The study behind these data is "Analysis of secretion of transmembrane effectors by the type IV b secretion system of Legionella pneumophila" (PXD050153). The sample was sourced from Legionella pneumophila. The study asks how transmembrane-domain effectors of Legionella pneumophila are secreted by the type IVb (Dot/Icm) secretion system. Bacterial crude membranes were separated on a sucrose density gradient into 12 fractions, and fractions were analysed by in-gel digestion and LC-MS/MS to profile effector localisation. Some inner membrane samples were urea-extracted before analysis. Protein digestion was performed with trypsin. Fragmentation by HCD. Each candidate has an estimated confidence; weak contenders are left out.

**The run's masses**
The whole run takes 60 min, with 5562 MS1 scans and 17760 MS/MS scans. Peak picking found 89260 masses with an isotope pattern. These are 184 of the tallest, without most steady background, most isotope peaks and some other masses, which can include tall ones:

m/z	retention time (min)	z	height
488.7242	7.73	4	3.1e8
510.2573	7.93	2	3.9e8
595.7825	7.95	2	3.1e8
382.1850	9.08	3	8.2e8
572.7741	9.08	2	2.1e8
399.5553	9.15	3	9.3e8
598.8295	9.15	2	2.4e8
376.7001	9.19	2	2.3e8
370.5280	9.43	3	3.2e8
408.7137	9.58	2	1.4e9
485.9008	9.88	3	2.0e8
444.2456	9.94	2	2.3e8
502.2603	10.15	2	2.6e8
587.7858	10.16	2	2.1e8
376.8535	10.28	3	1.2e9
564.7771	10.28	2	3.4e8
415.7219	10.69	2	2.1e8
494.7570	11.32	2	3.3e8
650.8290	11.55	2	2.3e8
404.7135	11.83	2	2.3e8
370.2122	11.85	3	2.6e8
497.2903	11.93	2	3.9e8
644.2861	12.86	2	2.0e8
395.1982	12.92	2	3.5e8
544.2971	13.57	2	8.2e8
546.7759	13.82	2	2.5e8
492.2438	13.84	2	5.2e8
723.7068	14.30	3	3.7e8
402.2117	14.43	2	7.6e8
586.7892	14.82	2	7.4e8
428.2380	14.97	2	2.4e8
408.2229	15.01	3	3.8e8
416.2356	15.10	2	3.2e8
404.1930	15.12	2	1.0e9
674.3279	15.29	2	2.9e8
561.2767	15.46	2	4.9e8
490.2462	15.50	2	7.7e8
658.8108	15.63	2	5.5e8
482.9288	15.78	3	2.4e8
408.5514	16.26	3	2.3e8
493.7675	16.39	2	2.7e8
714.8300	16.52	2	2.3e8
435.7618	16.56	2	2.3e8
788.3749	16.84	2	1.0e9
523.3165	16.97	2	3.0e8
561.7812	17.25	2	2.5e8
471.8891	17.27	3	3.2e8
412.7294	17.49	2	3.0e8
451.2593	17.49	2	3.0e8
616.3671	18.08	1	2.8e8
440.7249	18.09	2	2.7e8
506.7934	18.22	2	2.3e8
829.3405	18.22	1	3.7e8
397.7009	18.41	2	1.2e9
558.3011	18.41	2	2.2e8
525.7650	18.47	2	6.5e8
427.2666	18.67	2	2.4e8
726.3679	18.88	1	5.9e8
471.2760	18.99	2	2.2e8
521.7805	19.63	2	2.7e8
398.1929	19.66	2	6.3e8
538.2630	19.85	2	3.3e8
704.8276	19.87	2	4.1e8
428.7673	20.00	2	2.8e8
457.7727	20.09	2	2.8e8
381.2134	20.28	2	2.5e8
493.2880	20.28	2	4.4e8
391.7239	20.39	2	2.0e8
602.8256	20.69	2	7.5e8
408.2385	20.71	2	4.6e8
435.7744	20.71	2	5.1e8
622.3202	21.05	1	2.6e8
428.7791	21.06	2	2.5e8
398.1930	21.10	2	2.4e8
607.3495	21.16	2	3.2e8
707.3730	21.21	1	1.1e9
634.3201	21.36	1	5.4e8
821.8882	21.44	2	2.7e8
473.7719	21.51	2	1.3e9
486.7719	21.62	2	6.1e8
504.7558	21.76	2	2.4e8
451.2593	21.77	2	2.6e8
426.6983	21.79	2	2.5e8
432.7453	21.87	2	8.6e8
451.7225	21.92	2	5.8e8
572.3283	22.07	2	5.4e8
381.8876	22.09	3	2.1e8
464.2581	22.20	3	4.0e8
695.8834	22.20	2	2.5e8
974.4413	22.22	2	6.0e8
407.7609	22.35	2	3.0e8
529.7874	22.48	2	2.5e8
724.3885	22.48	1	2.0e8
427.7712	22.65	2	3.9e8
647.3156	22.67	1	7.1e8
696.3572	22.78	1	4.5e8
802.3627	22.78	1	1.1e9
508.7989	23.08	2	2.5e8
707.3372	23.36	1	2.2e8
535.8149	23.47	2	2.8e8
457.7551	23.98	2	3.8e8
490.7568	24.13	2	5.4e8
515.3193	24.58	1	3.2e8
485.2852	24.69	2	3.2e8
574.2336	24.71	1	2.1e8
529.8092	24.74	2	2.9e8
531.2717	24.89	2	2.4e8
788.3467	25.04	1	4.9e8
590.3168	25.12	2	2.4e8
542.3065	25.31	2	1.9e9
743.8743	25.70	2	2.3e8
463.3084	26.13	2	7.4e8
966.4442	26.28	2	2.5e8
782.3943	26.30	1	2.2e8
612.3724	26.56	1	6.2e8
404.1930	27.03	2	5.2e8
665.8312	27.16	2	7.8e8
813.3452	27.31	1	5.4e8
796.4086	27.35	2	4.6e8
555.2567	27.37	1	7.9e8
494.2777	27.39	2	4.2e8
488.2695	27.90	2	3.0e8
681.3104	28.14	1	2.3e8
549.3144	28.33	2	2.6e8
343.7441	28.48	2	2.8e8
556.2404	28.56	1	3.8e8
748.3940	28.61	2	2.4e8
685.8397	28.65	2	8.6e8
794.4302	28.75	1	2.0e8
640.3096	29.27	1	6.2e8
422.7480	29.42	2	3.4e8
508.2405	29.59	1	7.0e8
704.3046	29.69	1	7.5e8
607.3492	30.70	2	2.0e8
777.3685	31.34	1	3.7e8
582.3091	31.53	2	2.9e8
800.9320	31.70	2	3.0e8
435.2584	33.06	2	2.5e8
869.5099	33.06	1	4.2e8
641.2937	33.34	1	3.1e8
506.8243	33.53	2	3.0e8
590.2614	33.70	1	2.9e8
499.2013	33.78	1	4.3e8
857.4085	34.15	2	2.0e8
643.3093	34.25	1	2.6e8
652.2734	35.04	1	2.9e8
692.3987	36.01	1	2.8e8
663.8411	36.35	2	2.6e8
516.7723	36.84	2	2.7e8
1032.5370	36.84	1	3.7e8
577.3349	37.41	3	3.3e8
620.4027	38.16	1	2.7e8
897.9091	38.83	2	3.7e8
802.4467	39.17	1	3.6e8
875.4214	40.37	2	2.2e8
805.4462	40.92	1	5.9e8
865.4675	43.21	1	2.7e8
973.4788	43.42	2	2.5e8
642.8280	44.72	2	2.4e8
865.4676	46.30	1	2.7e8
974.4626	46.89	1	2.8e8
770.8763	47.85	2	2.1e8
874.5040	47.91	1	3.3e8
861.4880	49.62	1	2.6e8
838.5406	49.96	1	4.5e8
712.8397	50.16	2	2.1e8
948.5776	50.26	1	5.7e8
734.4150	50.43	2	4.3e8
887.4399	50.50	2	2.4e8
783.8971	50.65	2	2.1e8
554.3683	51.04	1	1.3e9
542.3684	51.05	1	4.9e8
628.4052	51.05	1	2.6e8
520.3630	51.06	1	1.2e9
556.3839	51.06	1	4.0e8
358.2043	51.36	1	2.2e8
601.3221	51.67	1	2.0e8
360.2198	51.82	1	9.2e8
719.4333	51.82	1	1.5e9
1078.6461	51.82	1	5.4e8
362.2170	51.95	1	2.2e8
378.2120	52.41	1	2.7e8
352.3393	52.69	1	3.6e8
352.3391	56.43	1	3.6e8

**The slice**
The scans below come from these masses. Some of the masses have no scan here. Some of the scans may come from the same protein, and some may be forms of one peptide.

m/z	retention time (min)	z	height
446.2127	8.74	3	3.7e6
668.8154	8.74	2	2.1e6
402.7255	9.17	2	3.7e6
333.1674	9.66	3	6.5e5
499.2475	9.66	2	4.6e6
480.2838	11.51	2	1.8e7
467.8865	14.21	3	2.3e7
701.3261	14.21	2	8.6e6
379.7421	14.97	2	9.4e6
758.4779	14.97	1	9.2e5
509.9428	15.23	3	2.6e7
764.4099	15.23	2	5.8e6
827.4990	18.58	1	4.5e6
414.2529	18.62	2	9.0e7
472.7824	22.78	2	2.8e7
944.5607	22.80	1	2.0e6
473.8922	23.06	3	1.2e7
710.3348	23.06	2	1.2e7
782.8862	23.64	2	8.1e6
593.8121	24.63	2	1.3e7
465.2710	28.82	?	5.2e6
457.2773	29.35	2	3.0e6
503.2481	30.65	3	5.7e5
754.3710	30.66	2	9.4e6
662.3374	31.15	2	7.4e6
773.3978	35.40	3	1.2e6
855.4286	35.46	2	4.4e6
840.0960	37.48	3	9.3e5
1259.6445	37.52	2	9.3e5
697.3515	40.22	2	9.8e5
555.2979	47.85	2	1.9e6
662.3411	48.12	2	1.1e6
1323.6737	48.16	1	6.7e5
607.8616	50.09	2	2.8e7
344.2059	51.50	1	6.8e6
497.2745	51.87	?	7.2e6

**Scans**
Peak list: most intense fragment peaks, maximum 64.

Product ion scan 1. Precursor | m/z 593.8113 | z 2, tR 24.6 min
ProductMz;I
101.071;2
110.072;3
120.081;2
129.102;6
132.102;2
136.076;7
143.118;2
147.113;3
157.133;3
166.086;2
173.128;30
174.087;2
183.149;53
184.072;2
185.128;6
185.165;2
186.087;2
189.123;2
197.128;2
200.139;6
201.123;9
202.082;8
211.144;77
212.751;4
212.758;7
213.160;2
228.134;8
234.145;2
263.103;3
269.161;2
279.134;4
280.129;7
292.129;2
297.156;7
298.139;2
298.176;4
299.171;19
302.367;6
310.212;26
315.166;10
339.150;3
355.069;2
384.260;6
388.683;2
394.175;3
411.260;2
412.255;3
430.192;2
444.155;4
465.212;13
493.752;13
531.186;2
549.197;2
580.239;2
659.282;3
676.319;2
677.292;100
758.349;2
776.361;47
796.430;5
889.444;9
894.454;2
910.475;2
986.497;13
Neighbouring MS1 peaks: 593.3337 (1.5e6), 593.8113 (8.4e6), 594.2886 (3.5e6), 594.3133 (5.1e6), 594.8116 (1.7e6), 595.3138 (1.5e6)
Peak labels: 677.292: y6, 211.144: internal-LP, 183.149: internal-LP-CO, 776.361: y7, 173.128: a2, 310.212: internal-PIV, 986.497: y9, 493.752: y9²⁺, 465.212: y4, 889.444: y8, 201.123: b2, 129.102: y1-H2O, 298.176: b3, 444.155: internal-PDAC(+57.02), 394.175: y3, 147.113: y1, 659.282: y6-H2O, 339.150: y6²⁺, 580.239: y5, 388.683: y7²⁺, 411.260: b4, 185.165: internal-IV-CO, 531.186: internal-PDAC(+57.02)S, 213.160: internal-IV, 234.145: y2, 758.349: y7-H2O, 197.128: internal-VP
Top candidate: SLPIVPDAC(+57.02)SK [0.99]
Source protein: NADH-quinone oxidoreductase subunit M (nuoM, A0A128Z7E7)

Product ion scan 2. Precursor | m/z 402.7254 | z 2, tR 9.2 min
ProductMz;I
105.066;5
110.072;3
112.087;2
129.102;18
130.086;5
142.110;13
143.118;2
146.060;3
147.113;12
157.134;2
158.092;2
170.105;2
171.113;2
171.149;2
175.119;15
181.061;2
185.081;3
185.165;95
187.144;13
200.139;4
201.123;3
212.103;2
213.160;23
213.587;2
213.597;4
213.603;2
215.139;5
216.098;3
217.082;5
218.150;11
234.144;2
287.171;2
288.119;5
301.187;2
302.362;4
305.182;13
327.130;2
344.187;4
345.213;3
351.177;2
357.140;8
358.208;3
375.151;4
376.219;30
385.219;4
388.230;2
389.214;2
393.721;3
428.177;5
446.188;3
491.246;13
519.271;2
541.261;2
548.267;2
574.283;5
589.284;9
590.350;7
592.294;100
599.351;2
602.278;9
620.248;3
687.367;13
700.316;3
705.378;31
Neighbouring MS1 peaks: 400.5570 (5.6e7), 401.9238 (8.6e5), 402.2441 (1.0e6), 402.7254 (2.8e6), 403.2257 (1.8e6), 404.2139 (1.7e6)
Peak labels: 592.294: y6, 185.165: a2, 705.378: y7, 376.219: y4, 213.160: b2, 129.102: y1-H2O, 305.182: y3, 687.367: y7-H2O, 187.144: internal-LT-CO, 491.246: y5, 147.113: y1, 218.150: y2, 215.139: internal-LT, 574.283: y6-H2O, 288.119: internal-TDA, 217.082: internal-TD, 130.086: y1-NH3, 375.151: internal-TDAS, 344.187: y7-H2O²⁺, 200.139: y2-H2O, 393.721: parent-H2O²⁺, 201.123: y2-NH3, 358.208: y4-H2O, 287.171: y3-H2O
Top candidate: VLTDASAK [0.99]
Source protein: Chaperone protein DnaK (dnaK, O32482)

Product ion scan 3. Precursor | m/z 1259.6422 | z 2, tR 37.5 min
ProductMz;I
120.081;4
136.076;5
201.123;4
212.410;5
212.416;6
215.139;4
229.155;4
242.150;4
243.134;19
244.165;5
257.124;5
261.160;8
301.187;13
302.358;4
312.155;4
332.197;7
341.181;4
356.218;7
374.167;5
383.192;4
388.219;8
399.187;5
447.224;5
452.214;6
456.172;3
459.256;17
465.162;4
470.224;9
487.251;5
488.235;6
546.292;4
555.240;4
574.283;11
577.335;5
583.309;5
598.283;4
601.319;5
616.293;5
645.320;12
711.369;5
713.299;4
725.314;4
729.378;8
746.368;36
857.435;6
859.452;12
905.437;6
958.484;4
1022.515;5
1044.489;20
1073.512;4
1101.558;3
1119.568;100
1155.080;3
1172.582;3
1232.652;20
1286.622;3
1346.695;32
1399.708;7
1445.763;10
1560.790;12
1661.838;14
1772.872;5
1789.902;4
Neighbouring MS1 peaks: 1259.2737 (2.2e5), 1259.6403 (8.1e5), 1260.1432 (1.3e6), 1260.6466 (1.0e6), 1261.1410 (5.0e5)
Peak labels: 1119.568: y11, 746.368: y8, 1346.695: y13, 1232.652: y12, 243.134: b2, 459.256: y5, 1661.838: y16, 301.187: y3, 645.320: y7, 859.452: y9, 1560.790: y15, 574.283: y6, 1445.763: y14, 388.219: y4, 729.378: b7, 1399.708: b13, 356.218: b3, 857.435: b8, 601.319: b6, 583.309: b6-H2O, 374.167: internal-SSAQ, 257.124: internal-QQ, 711.369: b7-H2O, 244.165: y2, 136.076: immonium Y, 1022.515: y10, 201.123: internal-LS, 215.139: a2, 1789.902: y17, 1073.512: b10, 958.484: b9, 546.292: internal-PYITA, 1172.582: b11, 1286.622: b12, 1101.558: y11-H2O
Top candidate: IELSSAQQTDVNLPYITADASGPK [0.99]
Source protein: Chaperone protein DnaK (dnaK, O32482)

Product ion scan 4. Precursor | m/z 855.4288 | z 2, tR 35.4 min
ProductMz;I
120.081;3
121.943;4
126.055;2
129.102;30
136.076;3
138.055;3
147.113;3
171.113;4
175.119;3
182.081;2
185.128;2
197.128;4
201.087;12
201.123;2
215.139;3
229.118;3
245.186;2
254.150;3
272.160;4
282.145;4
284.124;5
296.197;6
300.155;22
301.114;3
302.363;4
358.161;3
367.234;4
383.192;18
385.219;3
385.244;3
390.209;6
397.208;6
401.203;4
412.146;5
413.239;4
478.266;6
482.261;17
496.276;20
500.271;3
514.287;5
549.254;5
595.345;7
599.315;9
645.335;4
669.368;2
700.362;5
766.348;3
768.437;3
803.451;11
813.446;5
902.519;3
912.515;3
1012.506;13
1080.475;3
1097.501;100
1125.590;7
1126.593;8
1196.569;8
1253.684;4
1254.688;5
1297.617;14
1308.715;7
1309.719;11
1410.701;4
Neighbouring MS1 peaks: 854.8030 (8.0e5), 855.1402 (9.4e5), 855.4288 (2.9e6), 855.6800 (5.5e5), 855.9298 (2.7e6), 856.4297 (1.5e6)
Peak labels: 1097.501: y9, 300.155: b3, 496.276: b5-H2O, 1297.617: y11, 201.087: b2, 1196.569: y10, 595.345: b6-H2O, 390.209: y3, 549.254: y9²⁺, 514.287: b5, 413.239: b4, 282.145: b3-H2O, 197.128: internal-VP, 1410.701: y12, 272.160: a3, 171.113: internal-AV, 215.139: internal-IT, 136.076: immonium Y, 766.348: y6, 120.081: immonium F, 1080.475: y9-NH3, 385.244: a4, 175.119: y1, 201.123: internal-TV
Top candidate: EAVITVPAYFNDSQR [0.99]
Source protein: Chaperone protein DnaK (dnaK, O32482)

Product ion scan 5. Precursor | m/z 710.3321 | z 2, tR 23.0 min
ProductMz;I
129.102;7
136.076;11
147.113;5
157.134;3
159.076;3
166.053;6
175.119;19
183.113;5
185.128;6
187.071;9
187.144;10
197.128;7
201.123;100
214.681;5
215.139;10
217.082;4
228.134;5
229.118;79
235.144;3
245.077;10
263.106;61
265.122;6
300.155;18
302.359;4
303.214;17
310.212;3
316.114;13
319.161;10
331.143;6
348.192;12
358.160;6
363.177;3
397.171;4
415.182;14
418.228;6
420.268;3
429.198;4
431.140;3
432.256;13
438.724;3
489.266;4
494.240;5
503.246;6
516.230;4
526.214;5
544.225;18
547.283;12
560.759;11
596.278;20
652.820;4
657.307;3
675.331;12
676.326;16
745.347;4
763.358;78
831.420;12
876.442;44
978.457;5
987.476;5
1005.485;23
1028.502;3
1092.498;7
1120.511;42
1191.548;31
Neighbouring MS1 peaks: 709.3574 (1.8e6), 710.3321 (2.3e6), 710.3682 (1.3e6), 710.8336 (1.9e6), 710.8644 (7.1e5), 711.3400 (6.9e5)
Peak labels: 201.123: a2, 229.118: b2, 763.358: y6, 876.442: y7, 1120.511: y9, 1191.548: y10, 1005.485: y8, 596.278: y10²⁺, 175.119: y1, 300.155: b3, 544.225: b5, 303.214: y2, 676.326: y5, 415.182: b4, 432.256: y3, 316.114: internal-ADE, 547.283: y4, 560.759: y9²⁺, 245.077: internal-DE, 187.071: internal-AD, 358.160: internal-DEL, 503.246: y8²⁺, 185.128: internal-LA, 494.240: y8-H2O²⁺, 987.476: y8-H2O, 526.214: b5-H2O, 516.230: a5, 652.820: y11²⁺, 745.347: y6-H2O, 429.198: internal-LADE, 397.171: b4-H2O, 217.082: internal-SE, 157.134: internal-LA-CO, 657.307: b6, 438.724: y7²⁺, 159.076: internal-AD-CO
Top candidate: DLADELSEDEKR [0.99]
Source protein: Chaperone protein DnaK (dnaK, O32482)

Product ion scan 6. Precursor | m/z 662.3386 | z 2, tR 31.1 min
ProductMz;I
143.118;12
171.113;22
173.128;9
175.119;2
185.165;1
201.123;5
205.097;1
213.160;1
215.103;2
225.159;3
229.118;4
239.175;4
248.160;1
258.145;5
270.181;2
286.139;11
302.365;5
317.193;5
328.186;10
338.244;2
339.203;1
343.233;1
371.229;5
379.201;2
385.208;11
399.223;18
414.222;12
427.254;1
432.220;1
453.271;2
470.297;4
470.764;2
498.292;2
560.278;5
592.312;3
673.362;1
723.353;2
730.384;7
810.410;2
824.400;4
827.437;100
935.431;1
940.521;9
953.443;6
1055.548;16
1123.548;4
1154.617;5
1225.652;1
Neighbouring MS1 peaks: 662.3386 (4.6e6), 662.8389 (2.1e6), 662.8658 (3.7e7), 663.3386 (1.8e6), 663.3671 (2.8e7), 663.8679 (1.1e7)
Peak labels: 173.128: a2, 953.443: y9, 258.145: b3, 201.123: b2, 371.229: b4, 824.400: y8, 1123.548: y11, 592.312: y6, 723.353: y7, 379.201: y3, 343.233: a4, 935.431: y9-H2O, 248.160: y2
Top candidate: SLGIETMGGVMTK [0.90]
Source protein: Chaperone protein DnaK (dnaK, O32482)

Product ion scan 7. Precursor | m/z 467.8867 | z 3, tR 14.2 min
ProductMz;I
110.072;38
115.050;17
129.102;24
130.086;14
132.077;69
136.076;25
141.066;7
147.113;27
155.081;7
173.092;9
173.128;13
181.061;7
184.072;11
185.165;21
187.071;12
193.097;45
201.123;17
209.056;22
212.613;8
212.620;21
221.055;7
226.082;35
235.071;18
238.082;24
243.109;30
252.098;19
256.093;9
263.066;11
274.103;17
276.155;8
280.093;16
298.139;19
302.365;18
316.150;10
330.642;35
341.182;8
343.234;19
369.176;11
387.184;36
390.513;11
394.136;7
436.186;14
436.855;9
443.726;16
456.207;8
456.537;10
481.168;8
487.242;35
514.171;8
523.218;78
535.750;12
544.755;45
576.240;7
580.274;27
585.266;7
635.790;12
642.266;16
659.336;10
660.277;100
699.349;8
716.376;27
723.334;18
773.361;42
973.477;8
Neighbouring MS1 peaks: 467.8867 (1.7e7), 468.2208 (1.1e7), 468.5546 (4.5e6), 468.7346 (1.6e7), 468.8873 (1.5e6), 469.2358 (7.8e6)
Peak labels: 660.277: y5, 523.218: y4, 544.755: y9²⁺, 773.361: y6, 110.072: immonium H, 387.184: y6²⁺, 226.082: b2-NH3, 330.642: y5²⁺, 487.242: y8²⁺, 243.109: b2, 147.113: y1, 580.274: y10²⁺, 129.102: y1-H2O, 298.139: internal-DSL-H2O, 201.123: internal-SL, 274.103: internal-ADS, 443.726: y7²⁺, 642.266: y5-H2O, 130.086: y1-NH3, 436.186: y3, 173.128: internal-SL-CO, 535.750: y9-H2O²⁺, 635.790: y11-NH3²⁺, 187.071: internal-AD, 316.150: internal-DSL, 256.093: internal-ADS-H2O, 514.171: internal-HSC(+57.02)E, 973.477: y8, 276.155: y2
Top candidate: NQADSLIHSC(+57.02)EK [0.99]
Source protein: Chaperone protein DnaK (dnaK, O32482)

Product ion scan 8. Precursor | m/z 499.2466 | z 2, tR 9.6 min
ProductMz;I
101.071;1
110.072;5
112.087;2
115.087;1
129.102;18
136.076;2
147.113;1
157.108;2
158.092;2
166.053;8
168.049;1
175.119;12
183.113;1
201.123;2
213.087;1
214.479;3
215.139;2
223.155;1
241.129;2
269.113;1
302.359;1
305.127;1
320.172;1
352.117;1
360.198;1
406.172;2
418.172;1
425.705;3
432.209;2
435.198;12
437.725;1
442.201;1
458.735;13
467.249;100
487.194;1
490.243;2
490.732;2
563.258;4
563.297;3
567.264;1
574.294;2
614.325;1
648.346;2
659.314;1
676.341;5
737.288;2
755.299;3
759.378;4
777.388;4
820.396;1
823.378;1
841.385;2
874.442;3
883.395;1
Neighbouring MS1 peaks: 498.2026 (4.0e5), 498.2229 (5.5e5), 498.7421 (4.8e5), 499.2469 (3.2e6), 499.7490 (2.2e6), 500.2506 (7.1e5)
Peak labels: 467.249: parent-CH4SO²⁺, 175.119: y1, 435.198: b3, 676.341: b5, 777.388: y6-CH4SO, 563.258: b4, 759.378: b6-CH4SO, 563.297: y4, 158.092: y1-NH3, 157.108: y1-H2O, 112.087: immonium R-NH3, 648.346: a5, 490.732: parent-NH3²⁺, 136.076: immonium Y, 490.243: parent-H2O²⁺, 841.385: y6, 823.378: b6, 614.325: y5-CH4SO, 101.071: immonium Q, 659.314: b5-NH3, 320.172: b2, 305.127: y2-NH3, 418.172: b3-NH3
Top candidate: RYDQLM(+15.99)R [0.99]
Source protein: NADH-quinone oxidoreductase subunit H (nuoH, Q5ZRU5)

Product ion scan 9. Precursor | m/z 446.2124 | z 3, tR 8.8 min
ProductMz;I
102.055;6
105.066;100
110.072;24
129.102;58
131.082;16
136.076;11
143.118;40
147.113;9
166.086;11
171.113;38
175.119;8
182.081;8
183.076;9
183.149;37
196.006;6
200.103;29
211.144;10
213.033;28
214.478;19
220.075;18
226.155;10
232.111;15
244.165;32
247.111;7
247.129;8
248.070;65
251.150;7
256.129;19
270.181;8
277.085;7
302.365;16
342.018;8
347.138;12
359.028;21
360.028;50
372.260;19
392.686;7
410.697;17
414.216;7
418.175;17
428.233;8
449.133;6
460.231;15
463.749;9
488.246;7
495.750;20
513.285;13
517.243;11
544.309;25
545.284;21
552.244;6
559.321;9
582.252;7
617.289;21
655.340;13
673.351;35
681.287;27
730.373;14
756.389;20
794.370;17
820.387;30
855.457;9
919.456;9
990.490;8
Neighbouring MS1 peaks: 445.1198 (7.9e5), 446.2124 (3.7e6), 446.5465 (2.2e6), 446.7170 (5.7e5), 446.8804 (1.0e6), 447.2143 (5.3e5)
Peak labels: 248.070: b2, 129.102: y1-H2O, 673.351: y6, 244.165: y2, 820.387: y7, 544.309: y5, 545.284: y10²⁺, 495.750: y9²⁺, 756.389: y7-CH4SO, 372.260: y3, 220.075: a2, 418.175: b4, 410.697: y7²⁺, 460.231: y8²⁺, 655.340: y6-H2O, 513.285: y10-CH4SO²⁺, 347.138: b3, 517.243: b5, 226.155: y2-H2O, 147.113: y1, 919.456: y8, 463.749: y9-CH4SO²⁺, 855.457: y8-CH4SO, 270.181: internal-VAV, 990.490: y9, 428.233: y8-CH4SO²⁺, 449.133: internal-M(+15.99)EGD, 102.055: immonium E
Top candidate: SC(+57.02)VAVM(+15.99)EGDKPK [0.99]
Source protein: Chaperone protein DnaK (dnaK, O32482)

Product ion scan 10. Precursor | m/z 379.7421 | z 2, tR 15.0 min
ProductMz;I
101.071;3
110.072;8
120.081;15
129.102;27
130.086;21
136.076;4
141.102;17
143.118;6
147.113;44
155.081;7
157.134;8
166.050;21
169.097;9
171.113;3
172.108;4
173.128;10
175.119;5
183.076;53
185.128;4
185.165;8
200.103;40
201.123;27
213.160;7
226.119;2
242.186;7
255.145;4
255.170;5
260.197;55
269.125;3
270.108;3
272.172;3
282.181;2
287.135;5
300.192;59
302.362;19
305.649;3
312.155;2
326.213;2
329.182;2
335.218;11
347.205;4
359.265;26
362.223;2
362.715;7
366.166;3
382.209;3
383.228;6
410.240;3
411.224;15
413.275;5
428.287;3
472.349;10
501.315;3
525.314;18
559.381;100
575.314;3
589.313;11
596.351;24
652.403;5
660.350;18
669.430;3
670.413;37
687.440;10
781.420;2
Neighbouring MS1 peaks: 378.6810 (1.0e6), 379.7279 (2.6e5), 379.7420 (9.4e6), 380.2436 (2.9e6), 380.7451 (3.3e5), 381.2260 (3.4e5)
Peak labels: 559.381: y5, 300.192: internal-SIV, 260.197: y2, 183.076: b2-NH3, 147.113: y1, 200.103: b2, 670.413: y6-NH3, 201.123: internal-SI, 129.102: y1-H2O, 359.265: y3, 130.086: y1-NH3, 335.218: y6-H2O²⁺, 173.128: internal-SI-CO, 472.349: y4, 687.440: y6, 185.165: internal-IV-CO, 213.160: internal-IV, 242.186: y2-H2O, 413.275: internal-SIVI, 287.135: b3, 172.108: a2, 382.209: b4-H2O, 101.071: immonium Q, 269.125: b3-H2O, 669.430: y6-H2O, 270.108: b3-NH3, 282.181: internal-SIV-H2O, 329.182: internal-QSI
Top candidate: AQSIVIK [0.99]
Source protein: Chaperone protein DnaK (dnaK, O32482)

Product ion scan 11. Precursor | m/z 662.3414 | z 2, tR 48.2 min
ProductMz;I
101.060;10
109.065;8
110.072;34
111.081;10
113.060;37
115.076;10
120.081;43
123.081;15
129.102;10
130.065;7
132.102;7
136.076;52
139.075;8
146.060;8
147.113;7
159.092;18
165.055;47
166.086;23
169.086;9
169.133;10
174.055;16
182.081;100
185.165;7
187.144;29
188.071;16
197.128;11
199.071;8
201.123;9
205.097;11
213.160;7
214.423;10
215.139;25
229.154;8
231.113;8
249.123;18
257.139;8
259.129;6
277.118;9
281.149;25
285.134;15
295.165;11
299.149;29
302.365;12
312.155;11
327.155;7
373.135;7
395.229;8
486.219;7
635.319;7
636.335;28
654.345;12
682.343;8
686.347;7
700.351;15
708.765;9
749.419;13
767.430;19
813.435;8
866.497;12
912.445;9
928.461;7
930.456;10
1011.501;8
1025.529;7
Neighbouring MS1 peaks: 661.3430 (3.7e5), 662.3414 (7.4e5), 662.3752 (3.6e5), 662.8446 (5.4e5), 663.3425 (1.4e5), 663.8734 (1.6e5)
Peak labels: 182.081: y1, 136.076: immonium Y, 187.144: a2, 215.139: b2, 700.351: b6, 295.165: y2, 197.128: b2-H2O, 682.343: b6-H2O, 813.435: b7, 1011.501: b9-H2O, 928.461: b8, 486.219: internal-IQDE, 373.135: internal-QDE
Top candidate: TLIQDEIDTLY [0.99]
Source protein: phosphomannomutase (manB, A0A378KB27)

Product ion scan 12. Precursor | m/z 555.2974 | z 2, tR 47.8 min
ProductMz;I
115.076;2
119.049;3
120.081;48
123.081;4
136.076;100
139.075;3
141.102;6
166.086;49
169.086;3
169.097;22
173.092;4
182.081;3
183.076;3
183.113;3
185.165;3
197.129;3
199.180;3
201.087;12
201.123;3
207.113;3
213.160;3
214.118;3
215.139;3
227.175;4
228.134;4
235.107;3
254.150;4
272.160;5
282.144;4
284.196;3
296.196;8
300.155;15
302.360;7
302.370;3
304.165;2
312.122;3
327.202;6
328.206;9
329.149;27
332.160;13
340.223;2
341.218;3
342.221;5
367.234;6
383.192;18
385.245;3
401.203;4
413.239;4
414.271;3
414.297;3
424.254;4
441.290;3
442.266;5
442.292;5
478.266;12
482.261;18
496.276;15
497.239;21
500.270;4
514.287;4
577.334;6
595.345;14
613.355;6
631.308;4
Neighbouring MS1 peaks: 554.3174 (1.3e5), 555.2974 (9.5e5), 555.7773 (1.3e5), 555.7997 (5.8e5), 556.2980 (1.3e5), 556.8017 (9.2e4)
Against scan 4, the neutral mass is about 600.26 Da lighter. The peaks in common include scan 4's b2, b3, b4 and b5. Shifted by that mass: scan 4's y6 to 166.086 (y1 here), y9 to 497.239 (y4 here).
Peak labels: 136.076: immonium Y, 166.086: y1, 120.081: immonium F, 329.149: y2, 169.097: internal-PA, 497.239: y4, 300.155: b3, 496.276: b5-H2O, 595.345: b6-H2O, 332.160: internal-PAY, 201.087: b2, 141.102: internal-PA-CO, 613.355: b6, 272.160: a3, 514.287: b5, 173.092: a2, 282.144: b3-H2O, 413.239: b4, 197.129: internal-VP, 183.076: b2-H2O, 215.139: internal-IT, 385.245: a4, 201.123: internal-TV, 284.196: internal-AVI, 183.113: internal-TV-H2O, 185.165: internal-VI-CO, 213.160: internal-VI, 235.107: internal-AY, 207.113: internal-AY-CO
Top candidate: EAVITVPAYF [0.99]
Source protein: Chaperone protein DnaK (dnaK, O32482)

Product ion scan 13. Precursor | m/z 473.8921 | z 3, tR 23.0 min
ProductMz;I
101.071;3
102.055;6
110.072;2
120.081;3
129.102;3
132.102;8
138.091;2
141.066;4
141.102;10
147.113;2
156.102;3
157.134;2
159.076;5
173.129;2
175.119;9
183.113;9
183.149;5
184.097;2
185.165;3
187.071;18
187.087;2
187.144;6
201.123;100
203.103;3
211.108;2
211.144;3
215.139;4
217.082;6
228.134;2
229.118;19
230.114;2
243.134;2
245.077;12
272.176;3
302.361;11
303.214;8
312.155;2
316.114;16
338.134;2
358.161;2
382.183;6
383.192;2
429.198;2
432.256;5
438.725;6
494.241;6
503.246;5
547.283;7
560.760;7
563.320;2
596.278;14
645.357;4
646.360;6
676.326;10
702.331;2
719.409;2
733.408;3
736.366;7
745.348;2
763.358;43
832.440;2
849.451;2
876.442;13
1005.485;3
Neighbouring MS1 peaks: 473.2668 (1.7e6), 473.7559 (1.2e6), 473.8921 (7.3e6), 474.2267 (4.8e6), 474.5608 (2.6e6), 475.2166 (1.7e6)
The same neutral mass as scan 5, at another charge and at about the same time. The peaks in common include that scan's y5, y6, y7, y7²⁺, y8, y8²⁺, y9²⁺ and y10²⁺.
Peak labels: 201.123: a2, 763.358: y6, 229.118: b2, 187.071: internal-AD, 316.114: internal-ADE, 596.278: y10²⁺, 876.442: y7, 245.077: internal-DE, 676.326: y5, 175.119: y1, 303.214: y2, 560.760: y9²⁺, 547.283: y4, 102.055: immonium E, 494.241: y8-H2O²⁺, 217.082: internal-SE, 382.183: y6²⁺, 438.725: y7²⁺, 159.076: internal-AD-CO, 432.256: y3, 503.246: y8²⁺, 215.139: internal-EL-CO, 1005.485: y8, 745.348: y6-H2O, 243.134: internal-EL, 211.108: b2-H2O, 358.161: internal-DEL, 429.198: internal-LADE
Top candidate: DLADELSEDEKR [0.99]
Source protein: Chaperone protein DnaK (dnaK, O32482)

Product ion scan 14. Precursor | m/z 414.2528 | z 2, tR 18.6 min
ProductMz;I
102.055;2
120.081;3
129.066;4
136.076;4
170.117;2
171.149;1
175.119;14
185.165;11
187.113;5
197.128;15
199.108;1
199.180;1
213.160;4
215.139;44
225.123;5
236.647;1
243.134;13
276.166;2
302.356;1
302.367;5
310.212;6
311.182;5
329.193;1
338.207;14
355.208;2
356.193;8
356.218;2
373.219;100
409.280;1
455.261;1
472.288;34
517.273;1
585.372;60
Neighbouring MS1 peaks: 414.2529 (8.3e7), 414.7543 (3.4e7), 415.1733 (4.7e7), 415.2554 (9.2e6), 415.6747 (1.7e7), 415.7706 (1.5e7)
Peak labels: 373.219: y3, 585.372: y5, 215.139: a2, 472.288: y4, 197.128: internal-VP, 175.119: y1, 338.207: b3-H2O, 243.134: b2, 185.165: internal-IV-CO, 356.193: y3-NH3, 310.212: internal-IVP, 225.123: b2-H2O, 213.160: internal-IV, 355.208: y3-H2O, 356.218: b3, 102.055: a1, 276.166: y2, 199.108: internal-PT, 236.647: y4²⁺, 455.261: y4-NH3
Top candidate: EIIVPTR [0.99]
Source protein: NADH-quinone oxidoreductase subunit H (nuoH, Q5ZRU5)

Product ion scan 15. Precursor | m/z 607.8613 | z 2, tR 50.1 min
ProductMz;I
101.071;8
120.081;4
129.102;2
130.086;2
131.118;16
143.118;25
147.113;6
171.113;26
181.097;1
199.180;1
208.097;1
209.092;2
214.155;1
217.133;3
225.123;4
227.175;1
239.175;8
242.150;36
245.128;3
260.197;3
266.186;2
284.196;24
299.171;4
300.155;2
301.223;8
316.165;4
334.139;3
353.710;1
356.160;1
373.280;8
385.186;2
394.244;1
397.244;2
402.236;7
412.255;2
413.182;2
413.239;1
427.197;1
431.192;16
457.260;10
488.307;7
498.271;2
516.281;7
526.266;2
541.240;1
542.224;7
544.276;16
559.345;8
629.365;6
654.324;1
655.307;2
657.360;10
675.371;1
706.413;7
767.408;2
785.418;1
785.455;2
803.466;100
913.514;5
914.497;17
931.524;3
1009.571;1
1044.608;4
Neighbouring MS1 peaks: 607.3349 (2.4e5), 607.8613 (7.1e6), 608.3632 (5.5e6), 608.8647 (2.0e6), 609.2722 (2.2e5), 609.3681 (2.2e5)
Peak labels: 803.466: y7, 242.150: internal-LQ, 171.113: b2, 143.118: a2, 284.196: b3, 914.497: y8-NH3, 431.192: internal-PFAD, 544.276: internal-PFADL, 657.360: internal-PFADLL, 457.260: y8-H2O²⁺, 559.345: y5, 101.071: immonium Q, 373.280: y3, 706.413: y6, 488.307: y4, 402.236: y7²⁺, 147.113: y1, 913.514: y8-H2O, 1044.608: y9, 120.081: immonium F, 316.165: internal-PFA, 931.524: y8, 260.197: y2, 217.133: internal-PF-CO, 245.128: internal-PF, 334.139: internal-FAD, 785.455: y7-H2O, 266.186: b3-H2O, 129.102: y1-H2O, 412.255: b4, 300.155: internal-ADL, 130.086: y1-NH3, 199.180: internal-LL-CO, 413.239: internal-ADLL, 227.175: internal-LL, 394.244: b4-H2O, 214.155: internal-LQ-CO, 353.710: y6²⁺
Top candidate: GLLQPFADLLK [0.99]
Source protein: NADH-quinone oxidoreductase subunit H (nuoH, Q5ZRU5)

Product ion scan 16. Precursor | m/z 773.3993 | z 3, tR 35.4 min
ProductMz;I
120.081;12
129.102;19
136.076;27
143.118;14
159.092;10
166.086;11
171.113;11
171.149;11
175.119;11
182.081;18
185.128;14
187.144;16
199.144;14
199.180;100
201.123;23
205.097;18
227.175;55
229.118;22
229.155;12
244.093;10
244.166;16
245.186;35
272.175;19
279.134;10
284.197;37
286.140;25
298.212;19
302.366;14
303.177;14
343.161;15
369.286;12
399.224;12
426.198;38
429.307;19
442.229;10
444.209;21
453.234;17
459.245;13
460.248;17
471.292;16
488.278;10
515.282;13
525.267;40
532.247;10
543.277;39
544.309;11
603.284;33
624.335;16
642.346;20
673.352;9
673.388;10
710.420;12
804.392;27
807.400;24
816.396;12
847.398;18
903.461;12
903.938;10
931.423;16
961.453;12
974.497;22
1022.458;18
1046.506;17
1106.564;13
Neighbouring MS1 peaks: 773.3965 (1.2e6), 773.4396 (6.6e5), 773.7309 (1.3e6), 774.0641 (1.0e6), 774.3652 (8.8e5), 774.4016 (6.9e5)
Relative to scan 9, this peptide measures about 981.56 Da heavier. The peaks in common include scan 9's y2, y5 and y6.
Peak labels: 199.180: a2, 227.175: b2, 284.197: b3, 804.392: y7, 286.140: internal-GID, 974.497: y9, 129.102: y1-H2O, 847.398: y16²⁺, 1046.506: y20²⁺, 244.166: y2, 399.224: internal-IGID, 961.453: y18²⁺, 903.461: y8, 544.309: y5, 903.938: y17²⁺, 673.352: y6
Top candidate: IIGIDLGTTNSC(+57.02)VAVMEGDKPK [0.99]
Source protein: Chaperone protein DnaK (dnaK, O32482)

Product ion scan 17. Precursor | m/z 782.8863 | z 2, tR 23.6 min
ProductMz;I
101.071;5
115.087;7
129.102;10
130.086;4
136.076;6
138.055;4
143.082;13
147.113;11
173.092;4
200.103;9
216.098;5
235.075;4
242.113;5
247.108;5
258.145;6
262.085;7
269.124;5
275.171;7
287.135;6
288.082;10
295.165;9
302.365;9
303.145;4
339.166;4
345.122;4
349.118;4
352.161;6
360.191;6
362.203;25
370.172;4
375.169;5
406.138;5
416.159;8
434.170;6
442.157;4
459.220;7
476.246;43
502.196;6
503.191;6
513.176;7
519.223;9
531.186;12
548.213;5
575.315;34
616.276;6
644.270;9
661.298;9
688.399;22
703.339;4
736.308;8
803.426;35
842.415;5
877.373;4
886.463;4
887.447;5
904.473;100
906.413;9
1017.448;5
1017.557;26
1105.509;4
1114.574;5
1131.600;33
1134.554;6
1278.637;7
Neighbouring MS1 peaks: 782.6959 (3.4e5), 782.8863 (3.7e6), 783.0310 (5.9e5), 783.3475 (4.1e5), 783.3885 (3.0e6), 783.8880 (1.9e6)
Peak labels: 904.473: y8, 476.246: y4, 803.426: y7, 575.315: y5, 1131.600: y10, 1017.557: y9, 362.203: y3, 688.399: y6, 143.082: b2, 531.186: b6-NH3, 147.113: y1, 129.102: y1-H2O, 644.270: b7-NH3, 661.298: b7, 200.103: b3, 416.159: b5-H2O, 275.171: y2, 262.085: internal-M(+15.99)N, 115.087: a2, 1278.637: y11, 459.220: y4-NH3, 258.145: y2-NH3, 287.135: b4, 434.170: b5, 216.098: internal-SQ, 101.071: immonium Q, 887.447: y8-NH3, 406.138: internal-GSM(+15.99)N, 375.169: internal-M(+15.99)NL, 1114.574: y10-NH3, 548.213: b6, 269.124: b4-H2O, 886.463: y8-H2O, 130.086: y1-NH3, 877.373: b9, 370.172: b5-CH4SO, 235.075: internal-SM(+15.99), 703.339: y13-NH3²⁺, 349.118: internal-SM(+15.99)N
Top candidate: AAGSM(+15.99)NLTDIVNSQK [0.99]
Source protein: NADH-quinone oxidoreductase subunit H (nuoH, Q5ZRU5)

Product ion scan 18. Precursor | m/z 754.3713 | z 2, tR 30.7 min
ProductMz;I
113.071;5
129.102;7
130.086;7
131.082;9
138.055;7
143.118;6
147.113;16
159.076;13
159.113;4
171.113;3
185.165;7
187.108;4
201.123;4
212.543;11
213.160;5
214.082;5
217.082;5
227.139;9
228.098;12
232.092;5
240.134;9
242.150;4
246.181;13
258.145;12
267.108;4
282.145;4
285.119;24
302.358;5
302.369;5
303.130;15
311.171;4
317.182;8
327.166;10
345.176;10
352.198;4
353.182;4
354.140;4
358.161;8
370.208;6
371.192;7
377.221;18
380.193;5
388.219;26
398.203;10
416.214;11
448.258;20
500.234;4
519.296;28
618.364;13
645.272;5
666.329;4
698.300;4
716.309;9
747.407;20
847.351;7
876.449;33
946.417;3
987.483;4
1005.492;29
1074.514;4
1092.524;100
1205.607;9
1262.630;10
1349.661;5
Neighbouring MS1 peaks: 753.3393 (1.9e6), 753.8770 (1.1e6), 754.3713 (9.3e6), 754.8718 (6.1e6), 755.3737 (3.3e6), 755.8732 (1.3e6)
Peak labels: 1092.524: y10, 876.449: y8, 1005.492: y9, 519.296: y5, 388.219: a5, 285.119: b4-H2O, 448.258: y4, 747.407: y7, 377.221: y3, 147.113: y1, 303.130: b4, 159.076: b2, 246.181: y2, 618.364: y6, 228.098: b3-H2O, 258.145: internal-SGL, 416.214: b5, 345.176: internal-SSGL, 398.203: b5-H2O, 1262.630: y12, 240.134: internal-SGL-H2O, 131.082: a2, 1205.607: y11, 358.161: internal-EEV, 130.086: y1-NH3, 371.192: internal-EVAA, 129.102: y1-H2O, 143.118: internal-GL-CO, 232.092: internal-SSG, 1349.661: y13, 217.082: internal-SE, 214.082: internal-SSG-H2O, 1074.514: y10-H2O, 666.329: y13-H2O²⁺, 987.483: y9-H2O, 201.123: internal-LS, 242.150: internal-VAA, 171.113: internal-GL
Top candidate: ASSGLSEEEVAAMVK [0.99]
Source protein: Chaperone protein DnaK (dnaK, O32482)

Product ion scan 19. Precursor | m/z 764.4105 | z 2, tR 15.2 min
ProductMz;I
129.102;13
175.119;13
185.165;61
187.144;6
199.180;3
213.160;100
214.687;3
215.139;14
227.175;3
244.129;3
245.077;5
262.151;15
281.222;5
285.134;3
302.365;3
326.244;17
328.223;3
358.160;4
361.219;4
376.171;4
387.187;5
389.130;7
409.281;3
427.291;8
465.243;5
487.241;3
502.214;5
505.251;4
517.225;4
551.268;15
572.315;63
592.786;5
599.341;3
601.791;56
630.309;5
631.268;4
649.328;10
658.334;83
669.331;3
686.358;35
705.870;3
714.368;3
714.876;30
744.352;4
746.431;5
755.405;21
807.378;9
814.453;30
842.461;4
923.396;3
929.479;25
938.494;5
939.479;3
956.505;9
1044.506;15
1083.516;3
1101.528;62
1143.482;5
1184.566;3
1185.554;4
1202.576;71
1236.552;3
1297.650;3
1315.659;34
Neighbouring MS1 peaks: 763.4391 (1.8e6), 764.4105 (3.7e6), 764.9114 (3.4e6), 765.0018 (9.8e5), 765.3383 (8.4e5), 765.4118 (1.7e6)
Peak labels: 213.160: b2, 658.334: y12²⁺, 1202.576: y11, 572.315: y5, 1101.528: y10, 185.165: a2, 601.791: y11²⁺, 686.358: y6, 1315.659: y12, 714.876: y13²⁺, 814.453: y7, 929.479: y8, 755.405: parent-H2O²⁺, 326.244: b3, 551.268: y10²⁺, 1044.506: y9, 262.151: y2, 215.139: internal-LT, 175.119: y1, 649.328: y12-H2O²⁺, 956.505: b9, 427.291: b4, 389.130: internal-TGDD, 187.144: internal-LT-CO, 387.187: internal-LTGD, 592.786: y11-H2O²⁺, 938.494: b9-H2O, 465.243: y8²⁺, 361.219: y3, 1185.554: y11-NH3, 842.461: b8, 328.223: internal-LLT, 1297.650: y12-H2O, 705.870: y13-H2O²⁺, 599.341: b6, 199.180: internal-LL-CO, 244.129: internal-DK, 409.281: b4-H2O, 1083.516: y10-H2O, 714.368: b7, 669.331: y6-NH3, 227.175: internal-LL, 1184.566: y11-H2O, 939.479: b9-NH3
Top candidate: VLLTGDDKNPNVSR [0.99]
Source protein: NADH-quinone oxidoreductase subunit M (nuoM, A0A128Z7E7)

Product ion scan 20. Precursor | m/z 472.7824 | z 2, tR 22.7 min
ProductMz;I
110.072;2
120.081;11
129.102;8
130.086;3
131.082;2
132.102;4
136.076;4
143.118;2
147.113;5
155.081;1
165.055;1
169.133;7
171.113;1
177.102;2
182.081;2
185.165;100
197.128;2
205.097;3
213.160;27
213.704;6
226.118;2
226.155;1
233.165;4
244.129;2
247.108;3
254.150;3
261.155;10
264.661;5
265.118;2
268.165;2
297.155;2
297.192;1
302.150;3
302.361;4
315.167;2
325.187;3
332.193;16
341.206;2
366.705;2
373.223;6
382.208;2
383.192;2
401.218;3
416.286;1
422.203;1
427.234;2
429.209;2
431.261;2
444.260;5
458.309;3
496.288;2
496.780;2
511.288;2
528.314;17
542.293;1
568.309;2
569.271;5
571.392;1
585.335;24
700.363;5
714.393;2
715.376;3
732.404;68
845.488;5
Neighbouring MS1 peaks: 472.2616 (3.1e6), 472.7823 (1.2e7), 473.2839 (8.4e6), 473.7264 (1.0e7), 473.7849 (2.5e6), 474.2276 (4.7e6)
Peak labels: 185.165: a2, 732.404: y7, 213.160: b2, 585.335: y6, 528.314: y5, 332.193: y3, 120.081: immonium F, 261.155: y2, 129.102: y1-H2O, 169.133: internal-PV-CO, 147.113: y1, 845.488: y8, 264.661: y5²⁺, 325.187: internal-GPVA, 401.218: internal-FGPV, 130.086: y1-NH3, 254.150: internal-GPV, 302.150: internal-FGP, 205.097: internal-FG, 715.376: y7-NH3, 315.167: y3-NH3, 382.208: internal-PVAN, 197.128: internal-PV, 511.288: y5-NH3, 268.165: internal-PVA, 143.118: internal-VA-CO, 431.261: y4, 496.288: b5-H2O, 568.309: y6-NH3, 244.129: y2-NH3, 366.705: y7²⁺, 177.102: internal-FG-CO, 155.081: internal-GP, 171.113: internal-VA
Top candidate: VIFGPVANK [0.99]
Source protein: NADH-quinone oxidoreductase subunit M (nuoM, A0A128Z7E7)

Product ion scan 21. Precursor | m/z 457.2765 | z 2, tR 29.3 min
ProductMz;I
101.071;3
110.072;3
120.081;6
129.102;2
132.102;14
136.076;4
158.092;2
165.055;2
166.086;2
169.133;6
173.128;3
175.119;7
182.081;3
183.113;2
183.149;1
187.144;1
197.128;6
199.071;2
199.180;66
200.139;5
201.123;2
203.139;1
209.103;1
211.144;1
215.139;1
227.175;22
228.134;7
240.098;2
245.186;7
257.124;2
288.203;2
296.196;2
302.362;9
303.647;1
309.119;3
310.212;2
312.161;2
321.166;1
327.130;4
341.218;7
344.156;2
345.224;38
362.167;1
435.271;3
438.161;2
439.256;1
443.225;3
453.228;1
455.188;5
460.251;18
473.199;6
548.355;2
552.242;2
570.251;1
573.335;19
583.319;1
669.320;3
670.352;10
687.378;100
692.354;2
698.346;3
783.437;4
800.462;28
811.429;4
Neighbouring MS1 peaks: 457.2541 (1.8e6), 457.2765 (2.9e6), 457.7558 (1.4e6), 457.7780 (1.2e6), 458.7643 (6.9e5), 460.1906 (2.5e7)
Peak labels: 687.378: y6, 199.180: a2, 345.224: y3, 800.462: y7, 227.175: b2, 573.335: y5, 460.251: y4, 670.352: y6-NH3, 175.119: y1, 228.134: internal-LN, 341.218: b3, 200.139: internal-LN-CO, 783.437: y7-NH3, 443.225: y4-NH3, 288.203: y2, 158.092: y1-NH3
Top candidate: ILNIDGLR [0.99]
Source protein: phosphomannomutase (manB, A0A378KB27)

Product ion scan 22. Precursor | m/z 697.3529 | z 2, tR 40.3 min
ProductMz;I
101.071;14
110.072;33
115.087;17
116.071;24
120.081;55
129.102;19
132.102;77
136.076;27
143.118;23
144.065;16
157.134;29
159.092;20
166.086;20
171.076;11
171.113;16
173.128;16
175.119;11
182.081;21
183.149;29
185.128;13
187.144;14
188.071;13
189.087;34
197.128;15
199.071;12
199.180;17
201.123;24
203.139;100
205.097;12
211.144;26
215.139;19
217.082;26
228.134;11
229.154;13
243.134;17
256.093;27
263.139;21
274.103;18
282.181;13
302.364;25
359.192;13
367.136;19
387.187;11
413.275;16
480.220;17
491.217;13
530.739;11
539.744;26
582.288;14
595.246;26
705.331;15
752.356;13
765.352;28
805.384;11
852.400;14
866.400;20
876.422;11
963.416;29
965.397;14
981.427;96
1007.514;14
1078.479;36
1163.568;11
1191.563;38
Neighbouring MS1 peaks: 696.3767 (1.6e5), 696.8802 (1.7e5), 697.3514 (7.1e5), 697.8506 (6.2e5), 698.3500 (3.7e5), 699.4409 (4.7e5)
Peak labels: 203.139: y2, 981.427: b9, 132.102: y1, 1191.563: b11, 1078.479: b10, 189.087: a2, 110.072: immonium H, 963.416: b9-H2O, 183.149: internal-PL-CO, 256.093: b3-H2O, 211.144: internal-PL, 539.744: b10²⁺, 217.082: b2, 143.118: internal-GI-CO, 866.400: b8, 367.136: internal-HND, 274.103: b3, 480.220: internal-DLHN, 171.113: internal-GI, 413.275: y4, 1007.514: y9, 185.128: y2-H2O, 752.356: b7, 359.192: a4, 491.217: b9²⁺, 282.181: internal-PLA, 199.071: b2-H2O, 530.739: b10-H2O²⁺, 387.187: b4, 1163.568: a11
Top candidate: DTGIDLHNDPLAL [0.99]
Source protein: Chaperone protein DnaK (dnaK, O32482)

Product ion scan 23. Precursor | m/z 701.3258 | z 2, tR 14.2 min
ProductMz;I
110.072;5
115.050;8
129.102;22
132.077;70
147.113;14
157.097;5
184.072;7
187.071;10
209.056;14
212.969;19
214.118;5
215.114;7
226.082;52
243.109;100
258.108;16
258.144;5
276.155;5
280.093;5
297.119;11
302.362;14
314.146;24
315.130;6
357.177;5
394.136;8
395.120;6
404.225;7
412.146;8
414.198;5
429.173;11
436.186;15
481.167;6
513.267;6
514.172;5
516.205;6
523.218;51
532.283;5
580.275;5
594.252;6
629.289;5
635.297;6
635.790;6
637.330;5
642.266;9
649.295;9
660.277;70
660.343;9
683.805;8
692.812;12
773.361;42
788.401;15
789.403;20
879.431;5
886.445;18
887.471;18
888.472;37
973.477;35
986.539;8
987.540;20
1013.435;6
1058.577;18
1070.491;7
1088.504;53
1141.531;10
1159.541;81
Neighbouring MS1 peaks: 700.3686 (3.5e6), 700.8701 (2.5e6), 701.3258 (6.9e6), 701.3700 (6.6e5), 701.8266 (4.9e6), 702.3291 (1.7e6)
The same neutral mass as scan 7, at another charge and at about the same time. Shared peaks include scan 7's y1, y2, y3, y4, y5, y6, y8 and y10²⁺.
Peak labels: 243.109: b2, 1159.541: y10, 660.277: y5, 1088.504: y9, 226.082: b2-NH3, 523.218: y4, 773.361: y6, 973.477: y8, 314.146: b3, 129.102: y1-H2O, 886.445: y7, 436.186: y3, 147.113: y1, 692.812: parent-NH3²⁺, 429.173: b4, 297.119: b3-NH3, 187.071: internal-AD, 1141.531: y10-H2O, 642.266: y5-H2O, 412.146: b4-NH3, 1070.491: y9-H2O, 215.114: a2, 315.130: internal-QAD, 635.790: y11-NH3²⁺, 635.297: y11-H2O²⁺, 516.205: b5, 629.289: b6, 514.172: internal-HSC(+57.02)E, 879.431: b8, 110.072: immonium H, 276.155: y2, 580.275: y10²⁺, 258.144: y2-H2O
Top candidate: NQADSLIHSC(+57.02)EK [0.99]
Source protein: Chaperone protein DnaK (dnaK, O32482)

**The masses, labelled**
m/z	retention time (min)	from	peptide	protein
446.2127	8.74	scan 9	SC(+57.02)VAVM(+15.99)EGDKPK	dnaK
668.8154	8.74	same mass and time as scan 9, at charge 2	SC(+57.02)VAVM(+15.99)EGDKPK	dnaK
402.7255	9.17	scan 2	VLTDASAK	dnaK
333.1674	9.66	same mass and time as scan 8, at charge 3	RYDQLM(+15.99)R	nuoH
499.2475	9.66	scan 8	RYDQLM(+15.99)R	nuoH
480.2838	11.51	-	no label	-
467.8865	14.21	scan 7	NQADSLIHSC(+57.02)EK	dnaK
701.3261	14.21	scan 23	NQADSLIHSC(+57.02)EK	dnaK
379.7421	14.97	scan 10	AQSIVIK	dnaK
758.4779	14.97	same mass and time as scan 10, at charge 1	AQSIVIK	dnaK
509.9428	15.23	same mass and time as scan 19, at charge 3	VLLTGDDKNPNVSR	nuoM
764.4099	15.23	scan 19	VLLTGDDKNPNVSR	nuoM
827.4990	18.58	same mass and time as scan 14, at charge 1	EIIVPTR	nuoH
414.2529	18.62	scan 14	EIIVPTR	nuoH
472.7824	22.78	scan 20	VIFGPVANK	nuoM
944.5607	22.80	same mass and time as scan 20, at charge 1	VIFGPVANK	nuoM
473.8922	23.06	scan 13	DLADELSEDEKR	dnaK
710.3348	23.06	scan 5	DLADELSEDEKR	dnaK
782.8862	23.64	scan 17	AAGSM(+15.99)NLTDIVNSQK	nuoH
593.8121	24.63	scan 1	SLPIVPDAC(+57.02)SK	nuoM
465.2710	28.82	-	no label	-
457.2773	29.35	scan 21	ILNIDGLR	manB
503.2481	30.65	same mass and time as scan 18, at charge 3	ASSGLSEEEVAAMVK	dnaK
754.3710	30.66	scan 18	ASSGLSEEEVAAMVK	dnaK
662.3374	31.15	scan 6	SLGIETMGGVMTK	dnaK
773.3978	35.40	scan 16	IIGIDLGTTNSC(+57.02)VAVMEGDKPK	dnaK
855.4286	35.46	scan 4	EAVITVPAYFNDSQR	dnaK
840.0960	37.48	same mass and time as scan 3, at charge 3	IELSSAQQTDVNLPYITADASGPK	dnaK
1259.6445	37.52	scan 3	IELSSAQQTDVNLPYITADASGPK	dnaK
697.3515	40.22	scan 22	DTGIDLHNDPLAL	dnaK
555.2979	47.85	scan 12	EAVITVPAYF	dnaK
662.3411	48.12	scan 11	TLIQDEIDTLY	manB
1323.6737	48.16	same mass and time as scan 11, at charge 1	TLIQDEIDTLY	manB
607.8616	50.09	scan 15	GLLQPFADLLK	nuoH
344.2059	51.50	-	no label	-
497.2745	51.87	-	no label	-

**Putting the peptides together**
- Scans 1, 19 and 20: 3 peptides of NADH-quinone oxidoreductase subunit M (nuoM, A0A128Z7E7). These scans cover residues 19-32, 261-271 and 440-448 of its 501 residues.
- Scans 2, 3, 4, 5, 6, 7, 9, 10, 12, 13, 16, 18, 22 and 23: 12 peptides of Chaperone protein DnaK (dnaK, O32482). These scans cover residues 4-25, 137-151, 247-259, 271-294, 398-410, 496-517, 537-548, 552-563 and 590-597 of its 644 residues.
- Scans 8, 14, 15 and 17: 4 peptides of NADH-quinone oxidoreductase subunit H (nuoH, Q5ZRU5). These scans cover residues 53-63, 68-74, 167-181 and 305-311 of its 340 residues.
- Scans 11 and 21: 2 peptides of phosphomannomutase (manB, A0A378KB27). These scans cover residues 124-134 and 402-409 of its 462 residues.